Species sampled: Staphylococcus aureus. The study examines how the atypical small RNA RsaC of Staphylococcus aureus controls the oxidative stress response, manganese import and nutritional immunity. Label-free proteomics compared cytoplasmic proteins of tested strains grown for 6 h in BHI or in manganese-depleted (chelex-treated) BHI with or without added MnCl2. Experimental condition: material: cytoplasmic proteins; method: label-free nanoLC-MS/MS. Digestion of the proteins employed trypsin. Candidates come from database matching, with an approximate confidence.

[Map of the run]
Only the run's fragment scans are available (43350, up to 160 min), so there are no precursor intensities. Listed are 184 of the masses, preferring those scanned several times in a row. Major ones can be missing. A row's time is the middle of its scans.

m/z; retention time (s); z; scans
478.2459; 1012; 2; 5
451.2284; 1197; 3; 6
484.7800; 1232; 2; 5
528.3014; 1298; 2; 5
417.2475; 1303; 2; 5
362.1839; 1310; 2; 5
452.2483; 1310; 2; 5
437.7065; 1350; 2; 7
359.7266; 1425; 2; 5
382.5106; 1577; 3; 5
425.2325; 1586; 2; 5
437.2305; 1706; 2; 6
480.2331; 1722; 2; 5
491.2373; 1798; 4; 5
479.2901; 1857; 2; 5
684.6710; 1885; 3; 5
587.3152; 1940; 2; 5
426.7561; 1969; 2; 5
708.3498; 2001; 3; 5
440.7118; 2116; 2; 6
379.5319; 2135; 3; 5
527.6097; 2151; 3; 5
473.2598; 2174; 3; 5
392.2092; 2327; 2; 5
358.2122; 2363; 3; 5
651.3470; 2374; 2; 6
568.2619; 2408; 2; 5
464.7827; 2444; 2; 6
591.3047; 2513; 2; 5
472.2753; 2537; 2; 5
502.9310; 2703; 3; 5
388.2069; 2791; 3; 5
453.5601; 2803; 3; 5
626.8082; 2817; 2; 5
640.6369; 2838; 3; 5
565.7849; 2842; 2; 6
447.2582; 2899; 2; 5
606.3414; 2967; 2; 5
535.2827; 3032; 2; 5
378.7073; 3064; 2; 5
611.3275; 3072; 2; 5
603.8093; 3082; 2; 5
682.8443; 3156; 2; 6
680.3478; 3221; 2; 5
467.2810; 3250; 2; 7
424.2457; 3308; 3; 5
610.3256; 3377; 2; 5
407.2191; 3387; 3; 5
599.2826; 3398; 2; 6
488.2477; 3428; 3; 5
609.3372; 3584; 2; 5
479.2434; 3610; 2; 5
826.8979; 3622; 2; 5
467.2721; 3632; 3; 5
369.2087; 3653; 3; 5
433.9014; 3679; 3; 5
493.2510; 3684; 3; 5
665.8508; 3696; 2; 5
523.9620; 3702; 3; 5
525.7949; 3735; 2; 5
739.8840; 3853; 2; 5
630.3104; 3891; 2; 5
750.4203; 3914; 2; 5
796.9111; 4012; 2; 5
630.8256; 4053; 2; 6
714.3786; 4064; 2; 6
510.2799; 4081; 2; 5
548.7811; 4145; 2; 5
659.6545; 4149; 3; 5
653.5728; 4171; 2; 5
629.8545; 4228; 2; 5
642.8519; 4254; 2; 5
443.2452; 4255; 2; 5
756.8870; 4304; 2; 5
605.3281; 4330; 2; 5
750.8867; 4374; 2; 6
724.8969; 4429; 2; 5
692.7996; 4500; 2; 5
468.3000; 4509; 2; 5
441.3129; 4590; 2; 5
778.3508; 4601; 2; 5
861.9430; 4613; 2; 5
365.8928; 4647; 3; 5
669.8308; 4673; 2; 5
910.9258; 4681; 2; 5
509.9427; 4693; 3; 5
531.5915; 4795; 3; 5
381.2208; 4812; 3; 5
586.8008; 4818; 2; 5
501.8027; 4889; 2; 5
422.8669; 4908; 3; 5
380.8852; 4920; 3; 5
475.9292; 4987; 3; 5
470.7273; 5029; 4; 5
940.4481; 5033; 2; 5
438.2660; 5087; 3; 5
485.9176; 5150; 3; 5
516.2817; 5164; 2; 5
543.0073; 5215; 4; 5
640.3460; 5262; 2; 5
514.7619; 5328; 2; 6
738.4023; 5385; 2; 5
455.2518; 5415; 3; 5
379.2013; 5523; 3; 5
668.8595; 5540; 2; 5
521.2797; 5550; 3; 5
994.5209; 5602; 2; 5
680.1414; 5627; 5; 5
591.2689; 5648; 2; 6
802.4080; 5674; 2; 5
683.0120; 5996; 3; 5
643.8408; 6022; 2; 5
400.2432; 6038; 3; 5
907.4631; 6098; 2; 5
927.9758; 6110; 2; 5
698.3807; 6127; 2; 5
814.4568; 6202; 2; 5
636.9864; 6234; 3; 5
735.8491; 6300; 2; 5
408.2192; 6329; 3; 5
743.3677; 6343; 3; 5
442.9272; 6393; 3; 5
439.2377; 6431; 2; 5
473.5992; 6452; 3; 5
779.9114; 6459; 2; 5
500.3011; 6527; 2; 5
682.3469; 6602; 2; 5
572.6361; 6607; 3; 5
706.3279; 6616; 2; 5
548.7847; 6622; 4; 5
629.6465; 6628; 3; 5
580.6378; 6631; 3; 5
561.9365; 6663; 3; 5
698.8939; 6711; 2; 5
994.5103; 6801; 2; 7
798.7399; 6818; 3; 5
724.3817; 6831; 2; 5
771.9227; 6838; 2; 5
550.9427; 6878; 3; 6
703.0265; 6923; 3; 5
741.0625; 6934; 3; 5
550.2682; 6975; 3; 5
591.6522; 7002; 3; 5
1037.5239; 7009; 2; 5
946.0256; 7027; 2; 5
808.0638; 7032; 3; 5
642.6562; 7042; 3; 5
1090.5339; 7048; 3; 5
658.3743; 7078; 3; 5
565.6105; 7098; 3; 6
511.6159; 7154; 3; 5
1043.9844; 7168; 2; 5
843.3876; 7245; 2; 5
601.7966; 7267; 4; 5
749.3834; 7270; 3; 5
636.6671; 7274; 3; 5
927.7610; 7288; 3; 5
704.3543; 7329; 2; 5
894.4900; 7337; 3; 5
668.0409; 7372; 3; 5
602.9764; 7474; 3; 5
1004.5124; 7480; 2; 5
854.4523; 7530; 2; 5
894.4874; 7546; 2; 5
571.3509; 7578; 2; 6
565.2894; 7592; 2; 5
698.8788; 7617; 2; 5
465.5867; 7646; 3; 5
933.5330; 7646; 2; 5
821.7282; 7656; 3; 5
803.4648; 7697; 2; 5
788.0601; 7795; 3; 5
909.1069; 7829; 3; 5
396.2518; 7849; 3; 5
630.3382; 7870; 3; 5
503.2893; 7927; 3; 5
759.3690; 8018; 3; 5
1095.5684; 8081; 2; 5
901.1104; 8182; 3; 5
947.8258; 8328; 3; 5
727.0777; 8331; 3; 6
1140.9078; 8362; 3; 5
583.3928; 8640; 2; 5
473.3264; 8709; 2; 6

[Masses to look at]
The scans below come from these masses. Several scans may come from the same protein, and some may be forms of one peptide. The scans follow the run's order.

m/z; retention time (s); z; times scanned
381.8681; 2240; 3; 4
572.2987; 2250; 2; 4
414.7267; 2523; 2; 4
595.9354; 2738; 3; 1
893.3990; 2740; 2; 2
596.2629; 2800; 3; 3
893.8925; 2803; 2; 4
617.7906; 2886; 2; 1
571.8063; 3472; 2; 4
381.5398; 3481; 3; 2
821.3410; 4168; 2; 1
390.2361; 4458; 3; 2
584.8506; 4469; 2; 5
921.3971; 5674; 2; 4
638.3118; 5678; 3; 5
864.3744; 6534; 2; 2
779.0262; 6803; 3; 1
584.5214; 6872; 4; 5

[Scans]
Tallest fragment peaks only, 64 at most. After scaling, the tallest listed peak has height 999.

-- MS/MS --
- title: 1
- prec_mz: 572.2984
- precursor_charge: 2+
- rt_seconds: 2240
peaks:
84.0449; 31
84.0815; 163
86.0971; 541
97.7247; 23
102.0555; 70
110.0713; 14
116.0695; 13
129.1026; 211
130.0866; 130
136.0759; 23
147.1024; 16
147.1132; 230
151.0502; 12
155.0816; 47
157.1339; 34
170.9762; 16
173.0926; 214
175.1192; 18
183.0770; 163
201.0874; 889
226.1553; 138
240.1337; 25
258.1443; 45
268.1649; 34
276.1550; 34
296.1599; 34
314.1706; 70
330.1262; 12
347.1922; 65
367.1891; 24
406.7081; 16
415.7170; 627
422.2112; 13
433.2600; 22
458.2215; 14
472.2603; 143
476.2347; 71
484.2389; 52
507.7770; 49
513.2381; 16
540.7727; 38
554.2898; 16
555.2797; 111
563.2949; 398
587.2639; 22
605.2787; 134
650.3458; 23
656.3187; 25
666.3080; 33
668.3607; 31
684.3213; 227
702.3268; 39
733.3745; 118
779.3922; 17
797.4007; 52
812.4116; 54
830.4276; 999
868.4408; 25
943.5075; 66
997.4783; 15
Assignment: EALPKEEAEK [99%]
Peak assignments:
y1: 147.1132
y2: 276.1550
y3: 347.1922
y4: 476.2347
y5: 605.2787
y6: 733.3745
y6^2: 367.1891
y7: 830.4276
y7^2: 415.7170
y8: 943.5075
y8^2: 472.2603
y9^2: 507.7770
b2: 201.0874
b3: 314.1706
b6: 668.3607
b7: 797.4007
b8: 868.4408
b9: 997.4783
y1-H2O: 129.1026
y1-NH3: 130.0866
y2-H2O: 258.1443
y4-H2O: 458.2215
y5-H2O: 587.2639
y7-H2O: 812.4116
y7-H2O^2: 406.7081
b2-H2O: 183.0770
b3-H2O: 296.1599
b6-H2O: 650.3458
b7-H2O: 779.3922
a1: 102.0555
a2: 173.0926
parent-H2O^2: 563.2949
int. PK: 226.1553
int. PKEE: 484.2389
int. PKEEA: 555.2797
int. PKEEAE: 684.3213
imm. E-H2O: 84.0449
imm. K-NH3: 84.0815
imm. L/I: 86.0971

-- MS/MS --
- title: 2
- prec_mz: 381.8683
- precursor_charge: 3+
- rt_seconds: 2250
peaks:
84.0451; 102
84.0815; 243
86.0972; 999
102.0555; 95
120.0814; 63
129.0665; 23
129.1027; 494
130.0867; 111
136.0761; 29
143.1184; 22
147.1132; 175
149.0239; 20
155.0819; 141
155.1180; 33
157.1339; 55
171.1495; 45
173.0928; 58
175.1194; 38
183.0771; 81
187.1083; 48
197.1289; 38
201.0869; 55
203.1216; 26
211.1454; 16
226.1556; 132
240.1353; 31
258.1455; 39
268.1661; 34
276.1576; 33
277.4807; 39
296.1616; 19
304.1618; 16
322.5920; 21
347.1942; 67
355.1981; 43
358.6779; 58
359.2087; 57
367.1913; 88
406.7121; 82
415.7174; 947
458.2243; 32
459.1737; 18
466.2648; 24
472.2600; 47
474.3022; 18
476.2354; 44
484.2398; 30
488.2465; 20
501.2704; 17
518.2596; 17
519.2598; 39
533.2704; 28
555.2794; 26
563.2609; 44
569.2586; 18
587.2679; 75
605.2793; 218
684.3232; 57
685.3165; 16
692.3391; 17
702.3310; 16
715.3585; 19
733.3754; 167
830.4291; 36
Same neutral mass as scan 1, at another charge and at about the same time. Shared peaks include that scan's y3, y4, y5, y6, y6^2, y7, y7^2 and y8^2.
Assignment: EALPKEEAEK [99%]
Peak assignments:
y1: 147.1132
y2: 276.1576
y3: 347.1942
y4: 476.2354
y5: 605.2793
y6: 733.3754
y6^2: 367.1913
y7: 830.4291
y7^2: 415.7174
y7^3: 277.4807
y8^2: 472.2600
b2: 201.0869
y1-H2O: 129.1027
y1-NH3: 130.0867
y2-H2O: 258.1455
y4-H2O: 458.2243
y5-H2O: 587.2679
y6-H2O: 715.3585
y6-NH3^2: 358.6779
y7-H2O^2: 406.7121
b2-H2O: 183.0771
b3-H2O: 296.1616
a1: 102.0555
a2: 173.0928
int. LP: 211.1454
int. PK: 226.1556
int. PKE: 355.1981
int. EEAE: 459.1737
int. PKEE: 484.2398
int. PKEEA: 555.2794
int. PKEEAE: 684.3232
imm. E-H2O: 84.0451
imm. K-NH3: 84.0815
imm. L/I: 86.0972

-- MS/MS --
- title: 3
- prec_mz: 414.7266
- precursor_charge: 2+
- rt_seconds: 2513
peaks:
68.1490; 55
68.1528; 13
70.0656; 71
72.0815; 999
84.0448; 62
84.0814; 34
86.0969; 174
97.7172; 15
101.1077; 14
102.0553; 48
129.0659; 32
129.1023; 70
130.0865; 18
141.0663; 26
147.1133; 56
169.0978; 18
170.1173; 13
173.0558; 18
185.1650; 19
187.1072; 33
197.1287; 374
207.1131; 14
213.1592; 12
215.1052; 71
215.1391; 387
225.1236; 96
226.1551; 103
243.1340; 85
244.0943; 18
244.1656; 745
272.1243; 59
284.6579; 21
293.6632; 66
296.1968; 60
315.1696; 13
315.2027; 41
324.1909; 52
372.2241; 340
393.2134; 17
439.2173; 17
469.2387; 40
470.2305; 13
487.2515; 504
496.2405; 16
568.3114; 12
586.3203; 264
Assignment: ELVDGAPK [99%]
Peak assignments:
y1: 147.1133
y2: 244.1656
y3: 315.2027
y4: 372.2241
y5: 487.2515
y6: 586.3203
y6^2: 293.6632
b2: 243.1340
y1-H2O: 129.1023
y1-NH3: 130.0865
y2-H2O: 226.1551
y5-H2O: 469.2387
y6-H2O: 568.3114
y6-H2O^2: 284.6579
b2-H2O: 225.1236
b3-H2O: 324.1909
b4-H2O: 439.2173
b5-H2O: 496.2405
a1: 102.0553
a2: 215.1391
int. GA: 129.0659
int. AP: 169.0978
int. DG: 173.0558
int. LV-CO: 185.1650
int. LV: 213.1592
int. DGA: 244.0943
int. VDG: 272.1243
imm. P: 70.0656
imm. V: 72.0815
imm. E-H2O: 84.0448
imm. K-NH3: 84.0814
imm. L/I: 86.0969
imm. K: 101.1077

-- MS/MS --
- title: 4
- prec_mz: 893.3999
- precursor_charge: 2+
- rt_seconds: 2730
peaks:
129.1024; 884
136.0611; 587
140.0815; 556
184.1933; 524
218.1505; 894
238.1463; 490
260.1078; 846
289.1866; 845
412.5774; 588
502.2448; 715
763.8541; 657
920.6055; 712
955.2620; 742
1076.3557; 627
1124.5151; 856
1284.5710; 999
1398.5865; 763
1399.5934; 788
Assignment: VC[+57.0215]KNC[+57.0215]GSYNGEEVAAK [90%]
Peak assignments:
y2: 218.1505
y3: 289.1866
y11: 1124.5151
y12: 1284.5710
y13: 1398.5865
y14^2: 763.8541
b2: 260.1078
b4: 502.2448
y1-H2O: 129.1024
y13 iso1: 1399.5934

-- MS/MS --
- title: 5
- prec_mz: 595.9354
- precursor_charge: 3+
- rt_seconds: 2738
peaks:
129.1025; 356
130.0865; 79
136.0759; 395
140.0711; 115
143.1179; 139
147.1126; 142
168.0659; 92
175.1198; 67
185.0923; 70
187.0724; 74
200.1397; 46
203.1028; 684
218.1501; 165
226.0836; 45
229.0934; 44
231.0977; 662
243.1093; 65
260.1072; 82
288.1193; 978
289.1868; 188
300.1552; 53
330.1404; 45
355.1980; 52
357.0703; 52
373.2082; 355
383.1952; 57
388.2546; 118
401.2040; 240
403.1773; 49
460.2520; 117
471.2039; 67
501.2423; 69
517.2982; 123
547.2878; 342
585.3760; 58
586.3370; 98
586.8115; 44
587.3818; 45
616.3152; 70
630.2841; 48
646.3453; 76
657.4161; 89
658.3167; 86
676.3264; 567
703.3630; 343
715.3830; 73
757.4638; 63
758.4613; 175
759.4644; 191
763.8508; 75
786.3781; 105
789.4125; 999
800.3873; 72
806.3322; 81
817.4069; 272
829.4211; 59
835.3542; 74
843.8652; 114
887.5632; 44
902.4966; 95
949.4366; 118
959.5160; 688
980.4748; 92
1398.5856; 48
Same neutral mass as scan 4, at another charge and at about the same time. Shared peaks include that scan's b2, y2, y3, y13 and y14^2.
Assignment: VC[+57.0215]KNC[+57.0215]GSYNGEEVAAK [99%]
Peak assignments:
y1: 147.1126
y2: 218.1501
y3: 289.1868
y4: 388.2546
y5: 517.2982
y6: 646.3453
y7: 703.3630
y8: 817.4069
y9: 980.4748
y13: 1398.5856
y14^2: 763.8508
y15^2: 843.8652
b2: 260.1072
b7: 806.3322
y1-H2O: 129.1025
y1-NH3: 130.0865
y2-H2O: 200.1397
y8-NH3: 800.3873
y15-NH3^2: 835.3542
b4-NH3^2: 243.1093
int. EVA: 300.1552
int. C[+57.0215]KN: 403.1773
imm. Y: 136.0759
Likely also present: TEGIIESGGQAK/2 at m/z 595.31, with b2 231.0977, b3 288.1193, b4 401.2040, y5 460.2520, y6 547.2878, y7 676.3264, y8 789.4125, y9 902.4966, y10 959.5160

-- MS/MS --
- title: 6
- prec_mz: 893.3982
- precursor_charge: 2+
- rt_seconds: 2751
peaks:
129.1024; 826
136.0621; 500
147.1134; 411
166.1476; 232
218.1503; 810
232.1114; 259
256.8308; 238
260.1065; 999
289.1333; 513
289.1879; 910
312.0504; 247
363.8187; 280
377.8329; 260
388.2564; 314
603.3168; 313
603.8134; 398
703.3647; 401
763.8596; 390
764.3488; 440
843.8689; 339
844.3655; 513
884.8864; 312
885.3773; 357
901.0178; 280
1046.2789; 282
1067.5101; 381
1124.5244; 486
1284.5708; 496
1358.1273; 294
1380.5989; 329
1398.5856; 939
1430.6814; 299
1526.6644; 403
The same neutral mass as scan 5, in a different charge state and at about the same time. Shared peaks include scan 5's y1, y2, y3, y4, y7, y13, y14^2 and y15^2.
Assignment: VC[+57.0215]KNC[+57.0215]GSYNGEEVAAK [99%]
Peak assignments:
y1: 147.1134
y2: 218.1503
y3: 289.1879
y4: 388.2564
y7: 703.3647
y10: 1067.5101
y11: 1124.5244
y12: 1284.5708
y13: 1398.5856
y14^2: 763.8596
y15^2: 843.8689
b2: 260.1065
y1-H2O: 129.1024
y13-H2O: 1380.5989
a2: 232.1114
parent-NH3^2: 884.8864
int. C[+57.0215]K: 289.1333
y15^2 iso1: 844.3655

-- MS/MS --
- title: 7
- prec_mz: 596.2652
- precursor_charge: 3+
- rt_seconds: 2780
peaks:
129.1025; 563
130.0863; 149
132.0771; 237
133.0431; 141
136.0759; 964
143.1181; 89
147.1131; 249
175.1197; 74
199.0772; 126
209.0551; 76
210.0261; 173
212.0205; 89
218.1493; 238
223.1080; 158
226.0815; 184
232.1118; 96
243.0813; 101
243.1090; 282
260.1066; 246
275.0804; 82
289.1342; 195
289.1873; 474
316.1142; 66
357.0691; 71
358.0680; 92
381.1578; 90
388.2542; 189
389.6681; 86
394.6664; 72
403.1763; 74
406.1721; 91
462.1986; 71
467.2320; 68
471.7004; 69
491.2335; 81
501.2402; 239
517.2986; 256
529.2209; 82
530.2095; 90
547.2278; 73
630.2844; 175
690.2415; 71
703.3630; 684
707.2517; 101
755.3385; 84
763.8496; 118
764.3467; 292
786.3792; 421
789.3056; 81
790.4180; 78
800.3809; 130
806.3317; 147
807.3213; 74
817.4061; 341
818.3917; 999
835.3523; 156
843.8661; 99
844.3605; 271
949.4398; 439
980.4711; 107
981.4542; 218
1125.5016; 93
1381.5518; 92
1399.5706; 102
Against scan 4, this peptide measures about 0.99 Da heavier. The peaks in common include scan 4's b2, y2 and y3. Moved by the same mass, divided by the ion's charge: that scan's y11 to 1125.5016, y13 to 1399.5706, y14^2 to 764.3467.
Assignment: VC[+57.0215]KNC[+57.0215]GSYN[+0.9840]GEEVAAK [95%]
Peak assignments:
y1: 147.1131
y2: 218.1493
y3: 289.1873
y4: 388.2542
y5: 517.2986
y7: 703.3630
y8: 818.3917
y9: 981.4542
y9^2: 491.2335
y11: 1125.5016
y13: 1399.5706
y14^2: 764.3467
y15^2: 844.3605
b2: 260.1066
b7: 806.3317
y1-H2O: 129.1025
y1-NH3: 130.0863
y8-H2O: 800.3809
y13-H2O: 1381.5518
y14-H2O^2: 755.3385
y15-H2O^2: 835.3523
b4-NH3^2: 243.1090
b7-NH3: 789.3056
b7-H2O^2: 394.6664
a2: 232.1118
int. NC[+57.0215]: 275.0804
int. C[+57.0215]K: 289.1342
int. GEE: 316.1142
int. C[+57.0215]KN: 403.1763
imm. C(cam): 133.0431
imm. Y: 136.0759

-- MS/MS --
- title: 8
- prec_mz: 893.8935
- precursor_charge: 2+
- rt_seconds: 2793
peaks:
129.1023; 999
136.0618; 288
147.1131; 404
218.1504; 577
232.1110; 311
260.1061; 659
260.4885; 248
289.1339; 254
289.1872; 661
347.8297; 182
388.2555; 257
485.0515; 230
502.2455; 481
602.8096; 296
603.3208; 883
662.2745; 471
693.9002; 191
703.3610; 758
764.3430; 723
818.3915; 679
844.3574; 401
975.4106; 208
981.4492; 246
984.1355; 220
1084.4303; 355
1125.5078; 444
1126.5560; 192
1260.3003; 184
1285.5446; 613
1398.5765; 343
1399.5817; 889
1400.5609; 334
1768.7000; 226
Same neutral mass as scan 7, at another charge and at about the same time. The peaks in common include scan 7's y4, y7, y8, y9, y11, y13, y14^2 and y15^2.
Assignment: VC[+57.0215]KNC[+57.0215]GSYN[+0.9840]GEEVAAK [99%]
Peak assignments:
y1: 147.1131
y2: 218.1504
y3: 289.1872
y4: 388.2555
y7: 703.3610
y8: 818.3915
y9: 981.4492
y11: 1125.5078
y12: 1285.5446
y13: 1399.5817
y14^2: 764.3430
y15^2: 844.3574
b2: 260.1061
b4: 502.2455
b5: 662.2745
b9: 1084.4303
y1-H2O: 129.1023
a2: 232.1110
int. C[+57.0215]K: 289.1339

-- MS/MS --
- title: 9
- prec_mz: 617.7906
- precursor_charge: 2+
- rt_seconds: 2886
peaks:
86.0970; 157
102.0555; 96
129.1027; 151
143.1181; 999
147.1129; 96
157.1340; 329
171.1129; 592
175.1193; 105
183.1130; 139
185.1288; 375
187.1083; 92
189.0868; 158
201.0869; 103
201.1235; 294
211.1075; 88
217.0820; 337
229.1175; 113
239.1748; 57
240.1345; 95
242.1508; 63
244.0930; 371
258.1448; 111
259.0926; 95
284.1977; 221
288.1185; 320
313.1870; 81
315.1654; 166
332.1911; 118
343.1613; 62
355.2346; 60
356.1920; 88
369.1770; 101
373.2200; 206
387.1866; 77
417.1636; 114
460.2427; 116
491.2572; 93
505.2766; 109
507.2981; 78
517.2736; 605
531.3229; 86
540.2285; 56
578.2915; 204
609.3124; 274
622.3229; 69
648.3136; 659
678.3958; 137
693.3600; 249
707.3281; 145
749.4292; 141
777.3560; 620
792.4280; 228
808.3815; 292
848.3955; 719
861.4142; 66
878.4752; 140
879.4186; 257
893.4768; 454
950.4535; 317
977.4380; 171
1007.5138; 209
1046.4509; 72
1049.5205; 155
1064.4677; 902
Assignment: AVSEAEMGSPTR [99%]
Peak assignments:
y1: 175.1193
y3: 373.2200
y5: 517.2736
y6: 648.3136
y7: 777.3560
y8: 848.3955
y9: 977.4380
y10: 1064.4677
b2: 171.1129
b3: 258.1448
b4: 387.1866
y3-NH3: 356.1920
y10-H2O: 1046.4509
b3-H2O: 240.1345
b4-H2O: 369.1770
a2: 143.1181
int. VS: 187.1083
int. SE-CO: 189.0868
int. EA: 201.0869
int. SE: 217.0820
int. SEA: 288.1185
int. GSPT: 343.1613
int. SEAE: 417.1636
imm. E: 102.0555
Likely also present: EVEEAFAKGQK/2 at m/z 618.32, with y1 147.1129, b2 229.1175, y3 332.1911, y5 531.3229, y6 678.3958, y7 749.4292, y8 878.4752, y9 1007.5138

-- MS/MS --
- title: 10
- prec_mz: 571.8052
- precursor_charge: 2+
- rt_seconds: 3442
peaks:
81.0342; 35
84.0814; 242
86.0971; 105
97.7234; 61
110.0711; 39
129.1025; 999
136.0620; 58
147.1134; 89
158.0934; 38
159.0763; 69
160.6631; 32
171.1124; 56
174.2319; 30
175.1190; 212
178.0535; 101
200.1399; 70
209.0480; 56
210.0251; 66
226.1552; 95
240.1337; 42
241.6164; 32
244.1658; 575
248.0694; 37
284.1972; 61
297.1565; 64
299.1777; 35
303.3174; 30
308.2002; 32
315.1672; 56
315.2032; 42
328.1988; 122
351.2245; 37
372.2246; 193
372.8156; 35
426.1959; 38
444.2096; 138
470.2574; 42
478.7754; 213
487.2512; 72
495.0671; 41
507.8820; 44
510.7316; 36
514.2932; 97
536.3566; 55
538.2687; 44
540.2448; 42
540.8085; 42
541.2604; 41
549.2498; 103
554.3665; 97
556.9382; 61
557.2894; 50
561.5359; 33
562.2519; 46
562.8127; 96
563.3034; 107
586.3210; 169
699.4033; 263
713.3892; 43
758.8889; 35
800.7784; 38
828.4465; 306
Compared with scan 3, this peptide measures about 314.16 Da heavier. Shared peaks include that scan's y1, y2, y3, y4, y5 and y6. Shifted by that mass: scan 3's b2 to 557.2894 (b5 here).
Assignment: DAKELVDGAPK [99%]
Peak assignments:
y1: 147.1134
y2: 244.1658
y3: 315.2032
y4: 372.2246
y5: 487.2512
y6: 586.3210
y7: 699.4033
y8: 828.4465
y9^2: 478.7754
y10^2: 514.2932
b3: 315.1672
b4: 444.2096
b5: 557.2894
y1-H2O: 129.1025
y2-H2O: 226.1552
y9-NH3^2: 470.2574
b3-H2O: 297.1565
b4-H2O: 426.1959
a2: 159.0763
int. AK: 200.1399
imm. K-NH3: 84.0814
imm. L/I: 86.0971

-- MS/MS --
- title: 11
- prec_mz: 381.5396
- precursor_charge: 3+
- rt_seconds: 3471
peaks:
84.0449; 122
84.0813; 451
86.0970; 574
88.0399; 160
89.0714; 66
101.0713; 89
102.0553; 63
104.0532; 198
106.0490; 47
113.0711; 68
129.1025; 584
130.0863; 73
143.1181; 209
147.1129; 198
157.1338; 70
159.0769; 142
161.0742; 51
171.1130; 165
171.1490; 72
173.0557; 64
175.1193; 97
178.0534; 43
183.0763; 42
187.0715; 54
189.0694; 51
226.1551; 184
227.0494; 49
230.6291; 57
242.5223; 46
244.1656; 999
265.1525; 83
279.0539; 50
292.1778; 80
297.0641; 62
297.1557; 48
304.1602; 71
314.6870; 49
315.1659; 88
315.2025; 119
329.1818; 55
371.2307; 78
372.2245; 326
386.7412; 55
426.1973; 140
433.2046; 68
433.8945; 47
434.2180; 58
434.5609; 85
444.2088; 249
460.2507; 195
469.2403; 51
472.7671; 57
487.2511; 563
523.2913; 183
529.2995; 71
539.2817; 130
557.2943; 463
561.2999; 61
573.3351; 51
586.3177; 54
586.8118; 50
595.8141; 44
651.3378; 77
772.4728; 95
The same neutral mass as scan 10, at another charge and at about the same time. Recurring here: scan 10's b4, b5, y1, y2, y3, y4, y5 and y6.
Assignment: DAKELVDGAPK [99%]
Peak assignments:
y1: 147.1129
y2: 244.1656
y3: 315.2025
y4: 372.2245
y5: 487.2511
y6: 586.3177
b2: 187.0715
b3: 315.1659
b4: 444.2088
b5: 557.2943
y1-H2O: 129.1025
y1-NH3: 130.0863
y2-H2O: 226.1551
y5-H2O: 469.2403
b3-H2O: 297.1557
b4-H2O: 426.1973
b5-H2O: 539.2817
a1: 88.0399
a2: 159.0769
a5: 529.2995
int. DG: 173.0557
int. AKE: 329.1818
int. KEL: 371.2307
imm. E-H2O: 84.0449
imm. K-NH3: 84.0813
imm. L/I: 86.0970
imm. E: 102.0553

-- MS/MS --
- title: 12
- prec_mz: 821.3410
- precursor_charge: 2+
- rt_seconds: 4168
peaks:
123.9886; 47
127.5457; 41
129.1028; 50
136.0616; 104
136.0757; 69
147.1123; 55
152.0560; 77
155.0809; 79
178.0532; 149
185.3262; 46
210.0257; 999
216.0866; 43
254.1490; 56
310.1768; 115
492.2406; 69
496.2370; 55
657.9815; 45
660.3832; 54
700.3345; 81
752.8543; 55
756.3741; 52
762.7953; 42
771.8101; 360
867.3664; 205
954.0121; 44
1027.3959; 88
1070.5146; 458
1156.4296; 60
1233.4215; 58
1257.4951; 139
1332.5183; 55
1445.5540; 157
Assignment: VPGMTEC[+57.0215]PNC[+57.0215]GEYK [99%]
Peak assignments:
y1: 147.1123
y2: 310.1768
y4: 496.2370
y7: 867.3664
y8: 1027.3959
y9: 1156.4296
y10: 1257.4951
y12: 1445.5540
y13^2: 771.8101
b3: 254.1490
b12: 1332.5183
y1-H2O: 129.1028
y13-H2O^2: 762.7953
imm. Y: 136.0757

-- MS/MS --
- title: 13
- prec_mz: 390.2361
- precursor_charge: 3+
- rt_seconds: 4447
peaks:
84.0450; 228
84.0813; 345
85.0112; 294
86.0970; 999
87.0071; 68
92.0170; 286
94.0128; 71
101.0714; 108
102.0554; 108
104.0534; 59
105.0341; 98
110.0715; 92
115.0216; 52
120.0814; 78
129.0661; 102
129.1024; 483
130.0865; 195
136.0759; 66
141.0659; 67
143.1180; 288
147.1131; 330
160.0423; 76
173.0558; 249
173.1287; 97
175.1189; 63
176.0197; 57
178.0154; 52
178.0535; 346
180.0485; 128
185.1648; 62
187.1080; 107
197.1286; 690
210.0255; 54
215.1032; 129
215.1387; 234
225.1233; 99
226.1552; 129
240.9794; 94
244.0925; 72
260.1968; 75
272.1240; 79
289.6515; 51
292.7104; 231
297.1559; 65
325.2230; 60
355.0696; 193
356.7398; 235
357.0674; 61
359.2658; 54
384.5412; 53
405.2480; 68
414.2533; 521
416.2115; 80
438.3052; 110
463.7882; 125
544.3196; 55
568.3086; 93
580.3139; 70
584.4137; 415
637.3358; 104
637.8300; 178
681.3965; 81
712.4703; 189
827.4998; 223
Against scan 3, the neutral mass is about 340.25 Da heavier. The peaks in common include scan 3's y1. Moved by the same mass, divided by the ion's charge: scan 3's y2 to 584.4137 (y5 here), y4 to 712.4703 (y7 here), y5 to 827.4998 (y8 here), y6^2 to 463.7882 (y9^2 here).
Assignment: ELVDGAPKVIK [99%]
Peak assignments:
y1: 147.1131
y2: 260.1968
y3: 359.2658
y5: 584.4137
y5^2: 292.7104
y7: 712.4703
y7^2: 356.7398
y8: 827.4998
y8^2: 414.2533
y9^2: 463.7882
y1-H2O: 129.1024
y1-NH3: 130.0865
y8-H2O^2: 405.2480
b2-H2O: 225.1233
a1: 102.0554
a2: 215.1387
int. DGA: 244.0925
int. VDG: 272.1240
int. PKV: 325.2230
int. PKVI: 438.3052
imm. E-H2O: 84.0450
imm. K-NH3: 84.0813
imm. L/I: 86.0970

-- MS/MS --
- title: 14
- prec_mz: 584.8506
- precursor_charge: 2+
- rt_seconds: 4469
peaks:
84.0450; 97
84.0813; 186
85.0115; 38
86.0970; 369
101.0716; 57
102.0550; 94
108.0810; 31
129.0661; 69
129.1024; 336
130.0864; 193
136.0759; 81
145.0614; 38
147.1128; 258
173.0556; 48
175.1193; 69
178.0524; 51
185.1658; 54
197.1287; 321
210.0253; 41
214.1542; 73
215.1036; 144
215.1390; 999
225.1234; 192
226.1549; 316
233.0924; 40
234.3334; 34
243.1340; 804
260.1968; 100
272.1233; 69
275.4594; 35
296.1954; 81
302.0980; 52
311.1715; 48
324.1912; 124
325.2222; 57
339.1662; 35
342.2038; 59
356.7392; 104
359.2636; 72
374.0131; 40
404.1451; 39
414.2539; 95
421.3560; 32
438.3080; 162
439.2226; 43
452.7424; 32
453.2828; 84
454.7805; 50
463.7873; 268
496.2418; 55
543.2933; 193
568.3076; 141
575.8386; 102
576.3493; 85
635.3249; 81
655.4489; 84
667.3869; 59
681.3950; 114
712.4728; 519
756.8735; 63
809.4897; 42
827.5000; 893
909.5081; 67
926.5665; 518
The same neutral mass as scan 13, at another charge and at about the same time. Shared peaks include scan 13's y1, y2, y3, y7, y7^2, y8, y8^2 and y9^2.
Assignment: ELVDGAPKVIK [99%]
Peak assignments:
y1: 147.1128
y2: 260.1968
y3: 359.2636
y6: 655.4489
y7: 712.4728
y7^2: 356.7392
y8: 827.5000
y8^2: 414.2539
y9: 926.5665
y9^2: 463.7873
b2: 243.1340
b3: 342.2038
b9: 909.5081
y1-H2O: 129.1024
y1-NH3: 130.0864
y8-H2O: 809.4897
y9-H2O^2: 454.7805
b2-H2O: 225.1234
b3-H2O: 324.1912
b4-H2O: 439.2226
b5-H2O: 496.2418
a1: 102.0550
a2: 215.1390
parent-H2O^2: 575.8386
int. GA-CO: 101.0716
int. GA: 129.0661
int. DG-CO: 145.0614
int. DG: 173.0556
int. VD: 215.1036
int. PK: 226.1549
int. VDG: 272.1233
int. PKV: 325.2222
int. PKVI: 438.3080
imm. E-H2O: 84.0450
imm. K-NH3: 84.0813
imm. L/I: 86.0970

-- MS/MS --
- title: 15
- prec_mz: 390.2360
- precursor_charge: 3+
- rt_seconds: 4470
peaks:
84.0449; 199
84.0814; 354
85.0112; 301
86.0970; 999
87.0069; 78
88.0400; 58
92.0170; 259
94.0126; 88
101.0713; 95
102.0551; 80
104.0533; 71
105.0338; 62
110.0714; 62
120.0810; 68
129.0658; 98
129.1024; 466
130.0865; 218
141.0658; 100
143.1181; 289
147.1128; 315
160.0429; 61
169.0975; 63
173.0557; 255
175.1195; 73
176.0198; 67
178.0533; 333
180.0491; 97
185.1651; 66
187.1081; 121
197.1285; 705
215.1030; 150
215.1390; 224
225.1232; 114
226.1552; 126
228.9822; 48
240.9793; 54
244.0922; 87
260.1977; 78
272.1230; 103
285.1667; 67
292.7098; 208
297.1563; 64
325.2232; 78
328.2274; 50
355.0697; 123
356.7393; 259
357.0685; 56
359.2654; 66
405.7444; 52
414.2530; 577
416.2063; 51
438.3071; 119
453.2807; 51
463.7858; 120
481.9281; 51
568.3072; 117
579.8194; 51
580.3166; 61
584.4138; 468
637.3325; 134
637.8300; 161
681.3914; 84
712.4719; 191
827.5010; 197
The same precursor as scan 13 and at about the same time. The peaks in common include that scan's y3, y5, y5^2, y7, y7^2, y8, y8^2 and y9^2.
Assignment: ELVDGAPKVIK [99%]
Peak assignments:
y1: 147.1128
y2: 260.1977
y3: 359.2654
y5: 584.4138
y5^2: 292.7098
y6^2: 328.2274
y7: 712.4719
y7^2: 356.7393
y8: 827.5010
y8^2: 414.2530
y9^2: 463.7858
y1-H2O: 129.1024
y1-NH3: 130.0865
y8-NH3^2: 405.7444
b2-H2O: 225.1232
a1: 102.0551
a2: 215.1390
int. GA-CO: 101.0713
int. GA: 129.0658
int. AP: 169.0975
int. DG: 173.0557
int. VD-CO: 187.1081
int. VD: 215.1030
int. PK: 226.1552
int. DGA: 244.0922
int. VDG: 272.1230
int. PKV: 325.2232
int. PKVI: 438.3071
imm. E-H2O: 84.0449
imm. K-NH3: 84.0814
imm. L/I: 86.0970
imm. D: 88.0400

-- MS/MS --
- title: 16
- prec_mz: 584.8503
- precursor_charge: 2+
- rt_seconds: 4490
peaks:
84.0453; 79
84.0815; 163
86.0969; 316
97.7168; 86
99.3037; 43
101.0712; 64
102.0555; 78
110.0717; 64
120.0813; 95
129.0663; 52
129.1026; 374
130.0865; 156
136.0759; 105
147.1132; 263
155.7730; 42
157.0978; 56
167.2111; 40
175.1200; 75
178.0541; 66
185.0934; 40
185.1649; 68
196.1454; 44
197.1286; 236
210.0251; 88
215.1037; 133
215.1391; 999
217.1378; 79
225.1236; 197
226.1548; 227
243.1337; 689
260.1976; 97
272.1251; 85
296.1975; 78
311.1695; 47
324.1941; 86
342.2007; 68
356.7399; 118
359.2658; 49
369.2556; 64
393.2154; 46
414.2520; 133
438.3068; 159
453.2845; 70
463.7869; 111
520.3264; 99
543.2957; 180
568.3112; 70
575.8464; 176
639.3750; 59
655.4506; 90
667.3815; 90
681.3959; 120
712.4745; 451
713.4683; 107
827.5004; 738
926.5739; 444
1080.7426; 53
Same neutral mass as scan 15, at another charge and at about the same time. The peaks in common include scan 15's y1, y2, y3, y7, y7^2, y8, y8^2 and y9^2.
Assignment: ELVDGAPKVIK [99%]
Peak assignments:
y1: 147.1132
y2: 260.1976
y3: 359.2658
y6: 655.4506
y7: 712.4745
y7^2: 356.7399
y8: 827.5004
y8^2: 414.2520
y9: 926.5739
y9^2: 463.7869
y10^2: 520.3264
b2: 243.1337
b3: 342.2007
y1-H2O: 129.1026
y1-NH3: 130.0865
b2-H2O: 225.1236
b3-H2O: 324.1941
a1: 102.0555
a2: 215.1391
parent-H2O^2: 575.8464
int. GA-CO: 101.0712
int. GA: 129.0663
int. VD: 215.1037
int. PK: 226.1548
int. VDG: 272.1251
int. PKVI: 438.3068
imm. E-H2O: 84.0453
imm. K-NH3: 84.0815
imm. L/I: 86.0969

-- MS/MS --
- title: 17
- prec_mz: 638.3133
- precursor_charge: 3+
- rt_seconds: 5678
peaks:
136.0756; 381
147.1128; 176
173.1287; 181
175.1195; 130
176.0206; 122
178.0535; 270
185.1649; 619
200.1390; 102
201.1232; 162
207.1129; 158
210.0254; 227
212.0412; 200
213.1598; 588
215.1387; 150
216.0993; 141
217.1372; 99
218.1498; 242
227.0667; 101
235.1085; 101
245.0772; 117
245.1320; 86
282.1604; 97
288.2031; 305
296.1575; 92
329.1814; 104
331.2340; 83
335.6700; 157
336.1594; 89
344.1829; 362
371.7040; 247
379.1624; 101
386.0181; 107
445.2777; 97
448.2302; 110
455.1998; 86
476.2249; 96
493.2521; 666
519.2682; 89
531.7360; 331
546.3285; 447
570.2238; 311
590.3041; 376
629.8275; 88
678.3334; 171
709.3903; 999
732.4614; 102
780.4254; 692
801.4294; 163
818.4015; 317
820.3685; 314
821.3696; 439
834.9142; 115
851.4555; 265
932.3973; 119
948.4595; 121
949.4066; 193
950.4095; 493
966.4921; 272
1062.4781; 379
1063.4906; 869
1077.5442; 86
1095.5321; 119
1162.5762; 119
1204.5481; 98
Assignment: AGLHNPPMEDAAYTNIAK [99%]
Peak assignments:
y1: 147.1128
y2: 218.1498
y3: 331.2340
y4: 445.2777
y5: 546.3285
y6: 709.3903
y7: 780.4254
y8: 851.4555
y9: 966.4921
y10: 1095.5321
b5: 493.2521
b6: 590.3041
b7^2: 344.1829
b8: 818.4015
b10: 1062.4781
b10^2: 531.7360
b12: 1204.5481
y2-H2O: 200.1390
y2-NH3: 201.1232
b5-NH3: 476.2249
b7-NH3^2: 335.6700
int. AY-CO: 207.1129
int. TN: 216.0993
int. ED-H2O: 227.0667
int. AY: 235.1085
int. ED: 245.0772
int. TNI: 329.1814
int. YTN: 379.1624
int. PPME: 455.1998
int. PPMED: 570.2238
imm. Y: 136.0756

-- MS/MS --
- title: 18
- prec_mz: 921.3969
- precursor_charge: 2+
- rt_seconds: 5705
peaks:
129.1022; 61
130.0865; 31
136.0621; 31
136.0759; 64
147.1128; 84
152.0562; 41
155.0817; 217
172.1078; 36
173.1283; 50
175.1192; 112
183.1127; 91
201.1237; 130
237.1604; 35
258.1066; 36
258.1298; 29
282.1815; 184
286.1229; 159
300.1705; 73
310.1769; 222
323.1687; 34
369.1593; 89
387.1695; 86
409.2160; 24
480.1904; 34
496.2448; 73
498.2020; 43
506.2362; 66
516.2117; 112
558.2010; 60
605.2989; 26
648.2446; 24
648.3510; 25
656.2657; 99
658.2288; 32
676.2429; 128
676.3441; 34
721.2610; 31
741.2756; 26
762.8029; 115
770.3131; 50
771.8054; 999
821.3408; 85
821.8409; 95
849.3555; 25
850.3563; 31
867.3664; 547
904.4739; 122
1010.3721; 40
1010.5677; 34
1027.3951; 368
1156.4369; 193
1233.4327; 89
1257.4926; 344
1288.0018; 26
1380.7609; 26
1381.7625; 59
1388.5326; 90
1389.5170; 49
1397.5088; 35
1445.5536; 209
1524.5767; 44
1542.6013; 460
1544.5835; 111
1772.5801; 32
Compared with scan 12, this peptide measures about 200.11 Da heavier. The peaks in common include scan 12's y2, y4, y7, y8, y9, y10, y12 and y13^2.
Assignment: ISVPGMTEC[+57.0215]PNC[+57.0215]GEYK [99%]
Peak assignments:
y1: 147.1128
y2: 310.1769
y4: 496.2448
y5: 656.2657
y6: 770.3131
y7: 867.3664
y8: 1027.3951
y9: 1156.4369
y10: 1257.4926
y11: 1388.5326
y12: 1445.5536
y13: 1542.6013
y13^2: 771.8054
y14^2: 821.3408
b2: 201.1237
y1-H2O: 129.1022
y1-NH3: 130.0865
y7-H2O: 849.3555
y8-NH3: 1010.3721
y13-H2O: 1524.5767
y13-H2O^2: 762.8029
b2-H2O: 183.1127
b3-H2O: 282.1815
a2: 173.1283
int. PG: 155.0817
int. PGM: 286.1229
int. PGMT: 387.1695
int. PGMTE: 516.2117
int. PNC[+57.0215]GE: 558.2010
int. PGMTEC[+57.0215]: 676.2429
int. PNC[+57.0215]GEY: 721.2610
imm. Y: 136.0759
y14^2 iso1: 821.8409

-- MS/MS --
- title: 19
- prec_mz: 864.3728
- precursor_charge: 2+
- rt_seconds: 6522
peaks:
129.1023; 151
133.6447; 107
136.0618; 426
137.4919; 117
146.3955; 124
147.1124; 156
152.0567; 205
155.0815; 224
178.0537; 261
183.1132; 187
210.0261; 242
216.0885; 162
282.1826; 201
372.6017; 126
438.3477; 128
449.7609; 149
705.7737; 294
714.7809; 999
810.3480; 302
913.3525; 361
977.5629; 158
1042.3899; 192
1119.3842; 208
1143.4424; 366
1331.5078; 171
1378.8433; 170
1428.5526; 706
Against scan 18, this peptide measures about 114.05 Da lighter. The peaks in common include scan 18's y1. Moved by the same mass: that scan's y8 to 913.3525, y9 to 1042.3899, y10 to 1143.4424, y12 to 1331.5078, y13 to 1428.5526.
Assignment: ISVPGMTECPNCGEYK [90%]
Peak assignments:
y1: 147.1124
y7: 810.3480
y8: 913.3525
y9: 1042.3899
y10: 1143.4424
y12: 1331.5078
y13: 1428.5526
y13^2: 714.7809
y1-H2O: 129.1023
y13-H2O^2: 705.7737
b2-H2O: 183.1132
b3-H2O: 282.1826
int. PG: 155.0815

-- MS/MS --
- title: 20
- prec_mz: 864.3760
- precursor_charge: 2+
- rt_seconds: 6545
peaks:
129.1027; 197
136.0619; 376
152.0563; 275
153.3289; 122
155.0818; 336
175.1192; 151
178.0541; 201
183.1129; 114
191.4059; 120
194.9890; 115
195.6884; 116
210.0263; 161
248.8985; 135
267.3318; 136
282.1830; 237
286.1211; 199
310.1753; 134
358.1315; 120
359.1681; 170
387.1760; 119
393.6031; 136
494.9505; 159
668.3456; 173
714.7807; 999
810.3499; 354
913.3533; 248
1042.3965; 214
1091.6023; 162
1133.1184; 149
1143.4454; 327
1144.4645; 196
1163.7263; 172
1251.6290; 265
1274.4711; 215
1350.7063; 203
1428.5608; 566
The same precursor as scan 19 and at about the same time. The peaks in common include that scan's y7, y8, y9, y10, y13 and y13^2.
Assignment: ISVPGMTECPNCGEYK [90%]
Peak assignments:
y2: 310.1753
y7: 810.3499
y8: 913.3533
y9: 1042.3965
y10: 1143.4454
y11: 1274.4711
y13: 1428.5608
y13^2: 714.7807
y1-H2O: 129.1027
b2-H2O: 183.1129
b3-H2O: 282.1830
b7-H2O: 668.3456
int. PG: 155.0818
int. PGM: 286.1211

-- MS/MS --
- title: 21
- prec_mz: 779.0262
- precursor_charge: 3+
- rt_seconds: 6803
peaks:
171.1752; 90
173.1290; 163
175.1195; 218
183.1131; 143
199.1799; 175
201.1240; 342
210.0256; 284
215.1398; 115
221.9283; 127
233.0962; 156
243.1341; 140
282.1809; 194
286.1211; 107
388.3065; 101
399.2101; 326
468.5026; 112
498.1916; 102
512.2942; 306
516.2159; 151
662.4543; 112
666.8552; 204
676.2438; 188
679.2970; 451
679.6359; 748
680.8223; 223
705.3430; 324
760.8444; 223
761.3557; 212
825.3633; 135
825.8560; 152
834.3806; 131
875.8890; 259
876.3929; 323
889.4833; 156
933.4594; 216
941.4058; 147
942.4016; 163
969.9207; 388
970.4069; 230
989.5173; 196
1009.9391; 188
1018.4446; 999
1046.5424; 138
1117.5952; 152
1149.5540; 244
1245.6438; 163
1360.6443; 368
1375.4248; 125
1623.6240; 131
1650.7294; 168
Relative to scan 18, this peptide measures about 493.28 Da heavier. The peaks in common include scan 18's b2. Moved by the same mass, divided by the ion's charge: that scan's y4 to 989.5173 (y8 here), y5 to 1149.5540 (y9 here), y7 to 1360.6443 (y11 here), y13^2 to 1018.4446 (y17^2 here).
Assignment: ISVPGMTEC[+57.0215]PNC[+57.0215]GEYKLSHR [99%]
Peak assignments:
y1: 175.1195
y3: 399.2101
y4: 512.2942
y8: 989.5173
y9: 1149.5540
y11: 1360.6443
y11^2: 680.8223
y12^2: 760.8444
y13^2: 825.3633
y14^2: 875.8890
y15^2: 941.4058
y16^2: 969.9207
y17^2: 1018.4446
y17^3: 679.2970
b2: 201.1240
y17-NH3^2: 1009.9391
b2-H2O: 183.1131
b3-H2O: 282.1809
a2: 173.1290
int. MT: 233.0962
int. PGM: 286.1211
int. PGMTE: 516.2159
int. PGMTEC[+57.0215]: 676.2438
y17^3 iso1: 679.6359
y14^2 iso1: 876.3929

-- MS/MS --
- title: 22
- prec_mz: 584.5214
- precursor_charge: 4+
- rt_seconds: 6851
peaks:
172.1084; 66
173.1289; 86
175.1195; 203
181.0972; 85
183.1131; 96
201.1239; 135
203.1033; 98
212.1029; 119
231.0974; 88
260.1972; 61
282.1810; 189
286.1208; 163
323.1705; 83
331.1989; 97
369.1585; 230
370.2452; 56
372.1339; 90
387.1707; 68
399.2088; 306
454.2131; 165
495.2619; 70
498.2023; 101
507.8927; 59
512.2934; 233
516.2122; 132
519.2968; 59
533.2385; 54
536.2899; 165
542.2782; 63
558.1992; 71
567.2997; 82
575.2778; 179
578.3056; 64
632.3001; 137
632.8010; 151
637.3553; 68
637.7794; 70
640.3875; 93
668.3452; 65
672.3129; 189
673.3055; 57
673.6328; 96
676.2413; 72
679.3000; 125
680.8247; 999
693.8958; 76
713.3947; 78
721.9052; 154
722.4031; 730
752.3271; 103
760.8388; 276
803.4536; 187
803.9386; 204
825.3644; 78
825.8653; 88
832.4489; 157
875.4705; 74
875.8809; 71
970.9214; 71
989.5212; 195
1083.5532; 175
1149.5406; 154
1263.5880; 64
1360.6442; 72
Same neutral mass as scan 21, in a different charge state. Shared peaks include scan 21's y8, y9, y11, y11^2, y12^2, y13^2, y14^2 and y17^3.
Assignment: ISVPGMTEC[+57.0215]PNC[+57.0215]GEYKLSHR [99%]
Peak assignments:
y1: 175.1195
y3: 399.2088
y4: 512.2934
y5: 640.3875
y6: 803.4536
y8: 989.5212
y8^2: 495.2619
y9: 1149.5406
y9^2: 575.2778
y10: 1263.5880
y10^2: 632.3001
y11: 1360.6442
y11^2: 680.8247
y11^3: 454.2131
y12^2: 760.8388
y13^2: 825.3644
y14^2: 875.8809
y17^3: 679.3000
b2: 201.1239
y11-NH3^2: 672.3129
y12-NH3^2: 752.3271
b2-H2O: 183.1131
b3-H2O: 282.1810
b6-H2O: 567.2997
b7-H2O: 668.3452
a2: 173.1289
int. TE-CO: 203.1033
int. PN: 212.1029
int. TE: 231.0974
int. PGM: 286.1208
int. C[+57.0215]PN: 372.1339
int. PGMT: 387.1707
int. PGMTE: 516.2122
int. PNC[+57.0215]GE: 558.1992
int. PGMTEC[+57.0215]: 676.2413
y10^2 iso1: 632.8010
y13^2 iso1: 825.8653

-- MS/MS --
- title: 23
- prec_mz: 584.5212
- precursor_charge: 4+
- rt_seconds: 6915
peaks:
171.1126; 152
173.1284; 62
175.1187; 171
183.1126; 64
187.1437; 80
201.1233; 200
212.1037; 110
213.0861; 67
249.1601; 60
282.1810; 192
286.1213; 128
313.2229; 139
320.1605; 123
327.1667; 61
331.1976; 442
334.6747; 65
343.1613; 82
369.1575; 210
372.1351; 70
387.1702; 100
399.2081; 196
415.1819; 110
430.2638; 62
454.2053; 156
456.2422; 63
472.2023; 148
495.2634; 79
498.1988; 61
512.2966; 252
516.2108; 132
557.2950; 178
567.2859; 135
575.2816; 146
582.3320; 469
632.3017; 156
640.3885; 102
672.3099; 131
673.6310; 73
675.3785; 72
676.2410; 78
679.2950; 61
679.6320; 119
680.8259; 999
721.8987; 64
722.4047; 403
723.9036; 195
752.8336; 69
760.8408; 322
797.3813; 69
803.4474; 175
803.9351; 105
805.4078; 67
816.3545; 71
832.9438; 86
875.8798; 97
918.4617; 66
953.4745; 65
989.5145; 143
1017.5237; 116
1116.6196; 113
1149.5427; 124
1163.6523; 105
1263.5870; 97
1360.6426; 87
Same precursor as scan 22. The peaks in common include scan 22's y9^2, y10, y10^2, y11, y11^2, y12^2, y14^2 and y17^3.
Assignment: ISVPGMTEC[+57.0215]PNC[+57.0215]GEYKLSHR [99%]
Peak assignments:
y1: 175.1187
y3: 399.2081
y4: 512.2966
y5: 640.3885
y6: 803.4474
y8: 989.5145
y8^2: 495.2634
y9: 1149.5427
y9^2: 575.2816
y10: 1263.5870
y10^2: 632.3017
y11: 1360.6426
y11^2: 680.8259
y12^2: 760.8408
y14^2: 875.8798
y17^3: 679.2950
b2: 201.1233
y11-NH3^2: 672.3099
y13-H2O^2: 816.3545
b2-H2O: 183.1126
b3-H2O: 282.1810
b6-H2O: 567.2859
b8-H2O: 797.3813
a2: 173.1284
int. PN: 212.1037
int. PGM: 286.1213
int. C[+57.0215]PN: 372.1351
int. PGMT: 387.1702
int. PGMTE: 516.2108
int. PGMTEC[+57.0215]: 676.2410
y17^3 iso1: 679.6320

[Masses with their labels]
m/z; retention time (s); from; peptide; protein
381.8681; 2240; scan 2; EALPKEEAEK; rplL
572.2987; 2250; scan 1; EALPKEEAEK; rplL
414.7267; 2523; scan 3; ELVDGAPK; rplL
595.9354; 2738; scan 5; VC[+57.0215]KNC[+57.0215]GSYNGEEVAAK; rpmF
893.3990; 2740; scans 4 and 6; VC[+57.0215]KNC[+57.0215]GSYNGEEVAAK; rpmF
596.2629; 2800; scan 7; VC[+57.0215]KNC[+57.0215]GSYN[+0.9840]GEEVAAK; rpmF
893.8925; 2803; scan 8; VC[+57.0215]KNC[+57.0215]GSYN[+0.9840]GEEVAAK; rpmF
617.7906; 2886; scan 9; AVSEAEMGSPTR; Acyl-CoA dehydrogenase (A0AAN1ZR67)
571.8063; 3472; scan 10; DAKELVDGAPK; rplL
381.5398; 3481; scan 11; DAKELVDGAPK; rplL
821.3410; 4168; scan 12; VPGMTEC[+57.0215]PNC[+57.0215]GEYK; rpmF
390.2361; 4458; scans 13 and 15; ELVDGAPKVIK; rplL
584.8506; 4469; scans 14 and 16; ELVDGAPKVIK; rplL
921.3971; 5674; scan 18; ISVPGMTEC[+57.0215]PNC[+57.0215]GEYK; rpmF
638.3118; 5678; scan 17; AGLHNPPMEDAAYTNIAK; Acyl-CoA dehydrogenase (A0AAN1ZR67)
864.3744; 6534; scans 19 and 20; ISVPGMTECPNCGEYK; rpmF
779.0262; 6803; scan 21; ISVPGMTEC[+57.0215]PNC[+57.0215]GEYKLSHR; rpmF
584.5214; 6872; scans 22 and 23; ISVPGMTEC[+57.0215]PNC[+57.0215]GEYKLSHR; rpmF

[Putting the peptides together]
- Scans 1, 2, 3, 10, 11, 13, 14, 15 and 16: 4 peptides of Large ribosomal subunit protein bL12 (rplL, P66061). These scans cover residues 84-107 of its 122 residues.
- Scans 4, 5, 6, 7, 8, 12, 18, 19, 20, 21, 22 and 23: 4 peptides of Large ribosomal subunit protein bL32 (rpmF, P66209). These scans cover residues 22-57 of its 57 residues.
- Scans 9 and 17: 2 peptides of Acyl-CoA dehydrogenase (SAMEA4552975_02142, A0AAN1ZR67). These scans cover residues 159-170 and 391-408 of its 414 residues.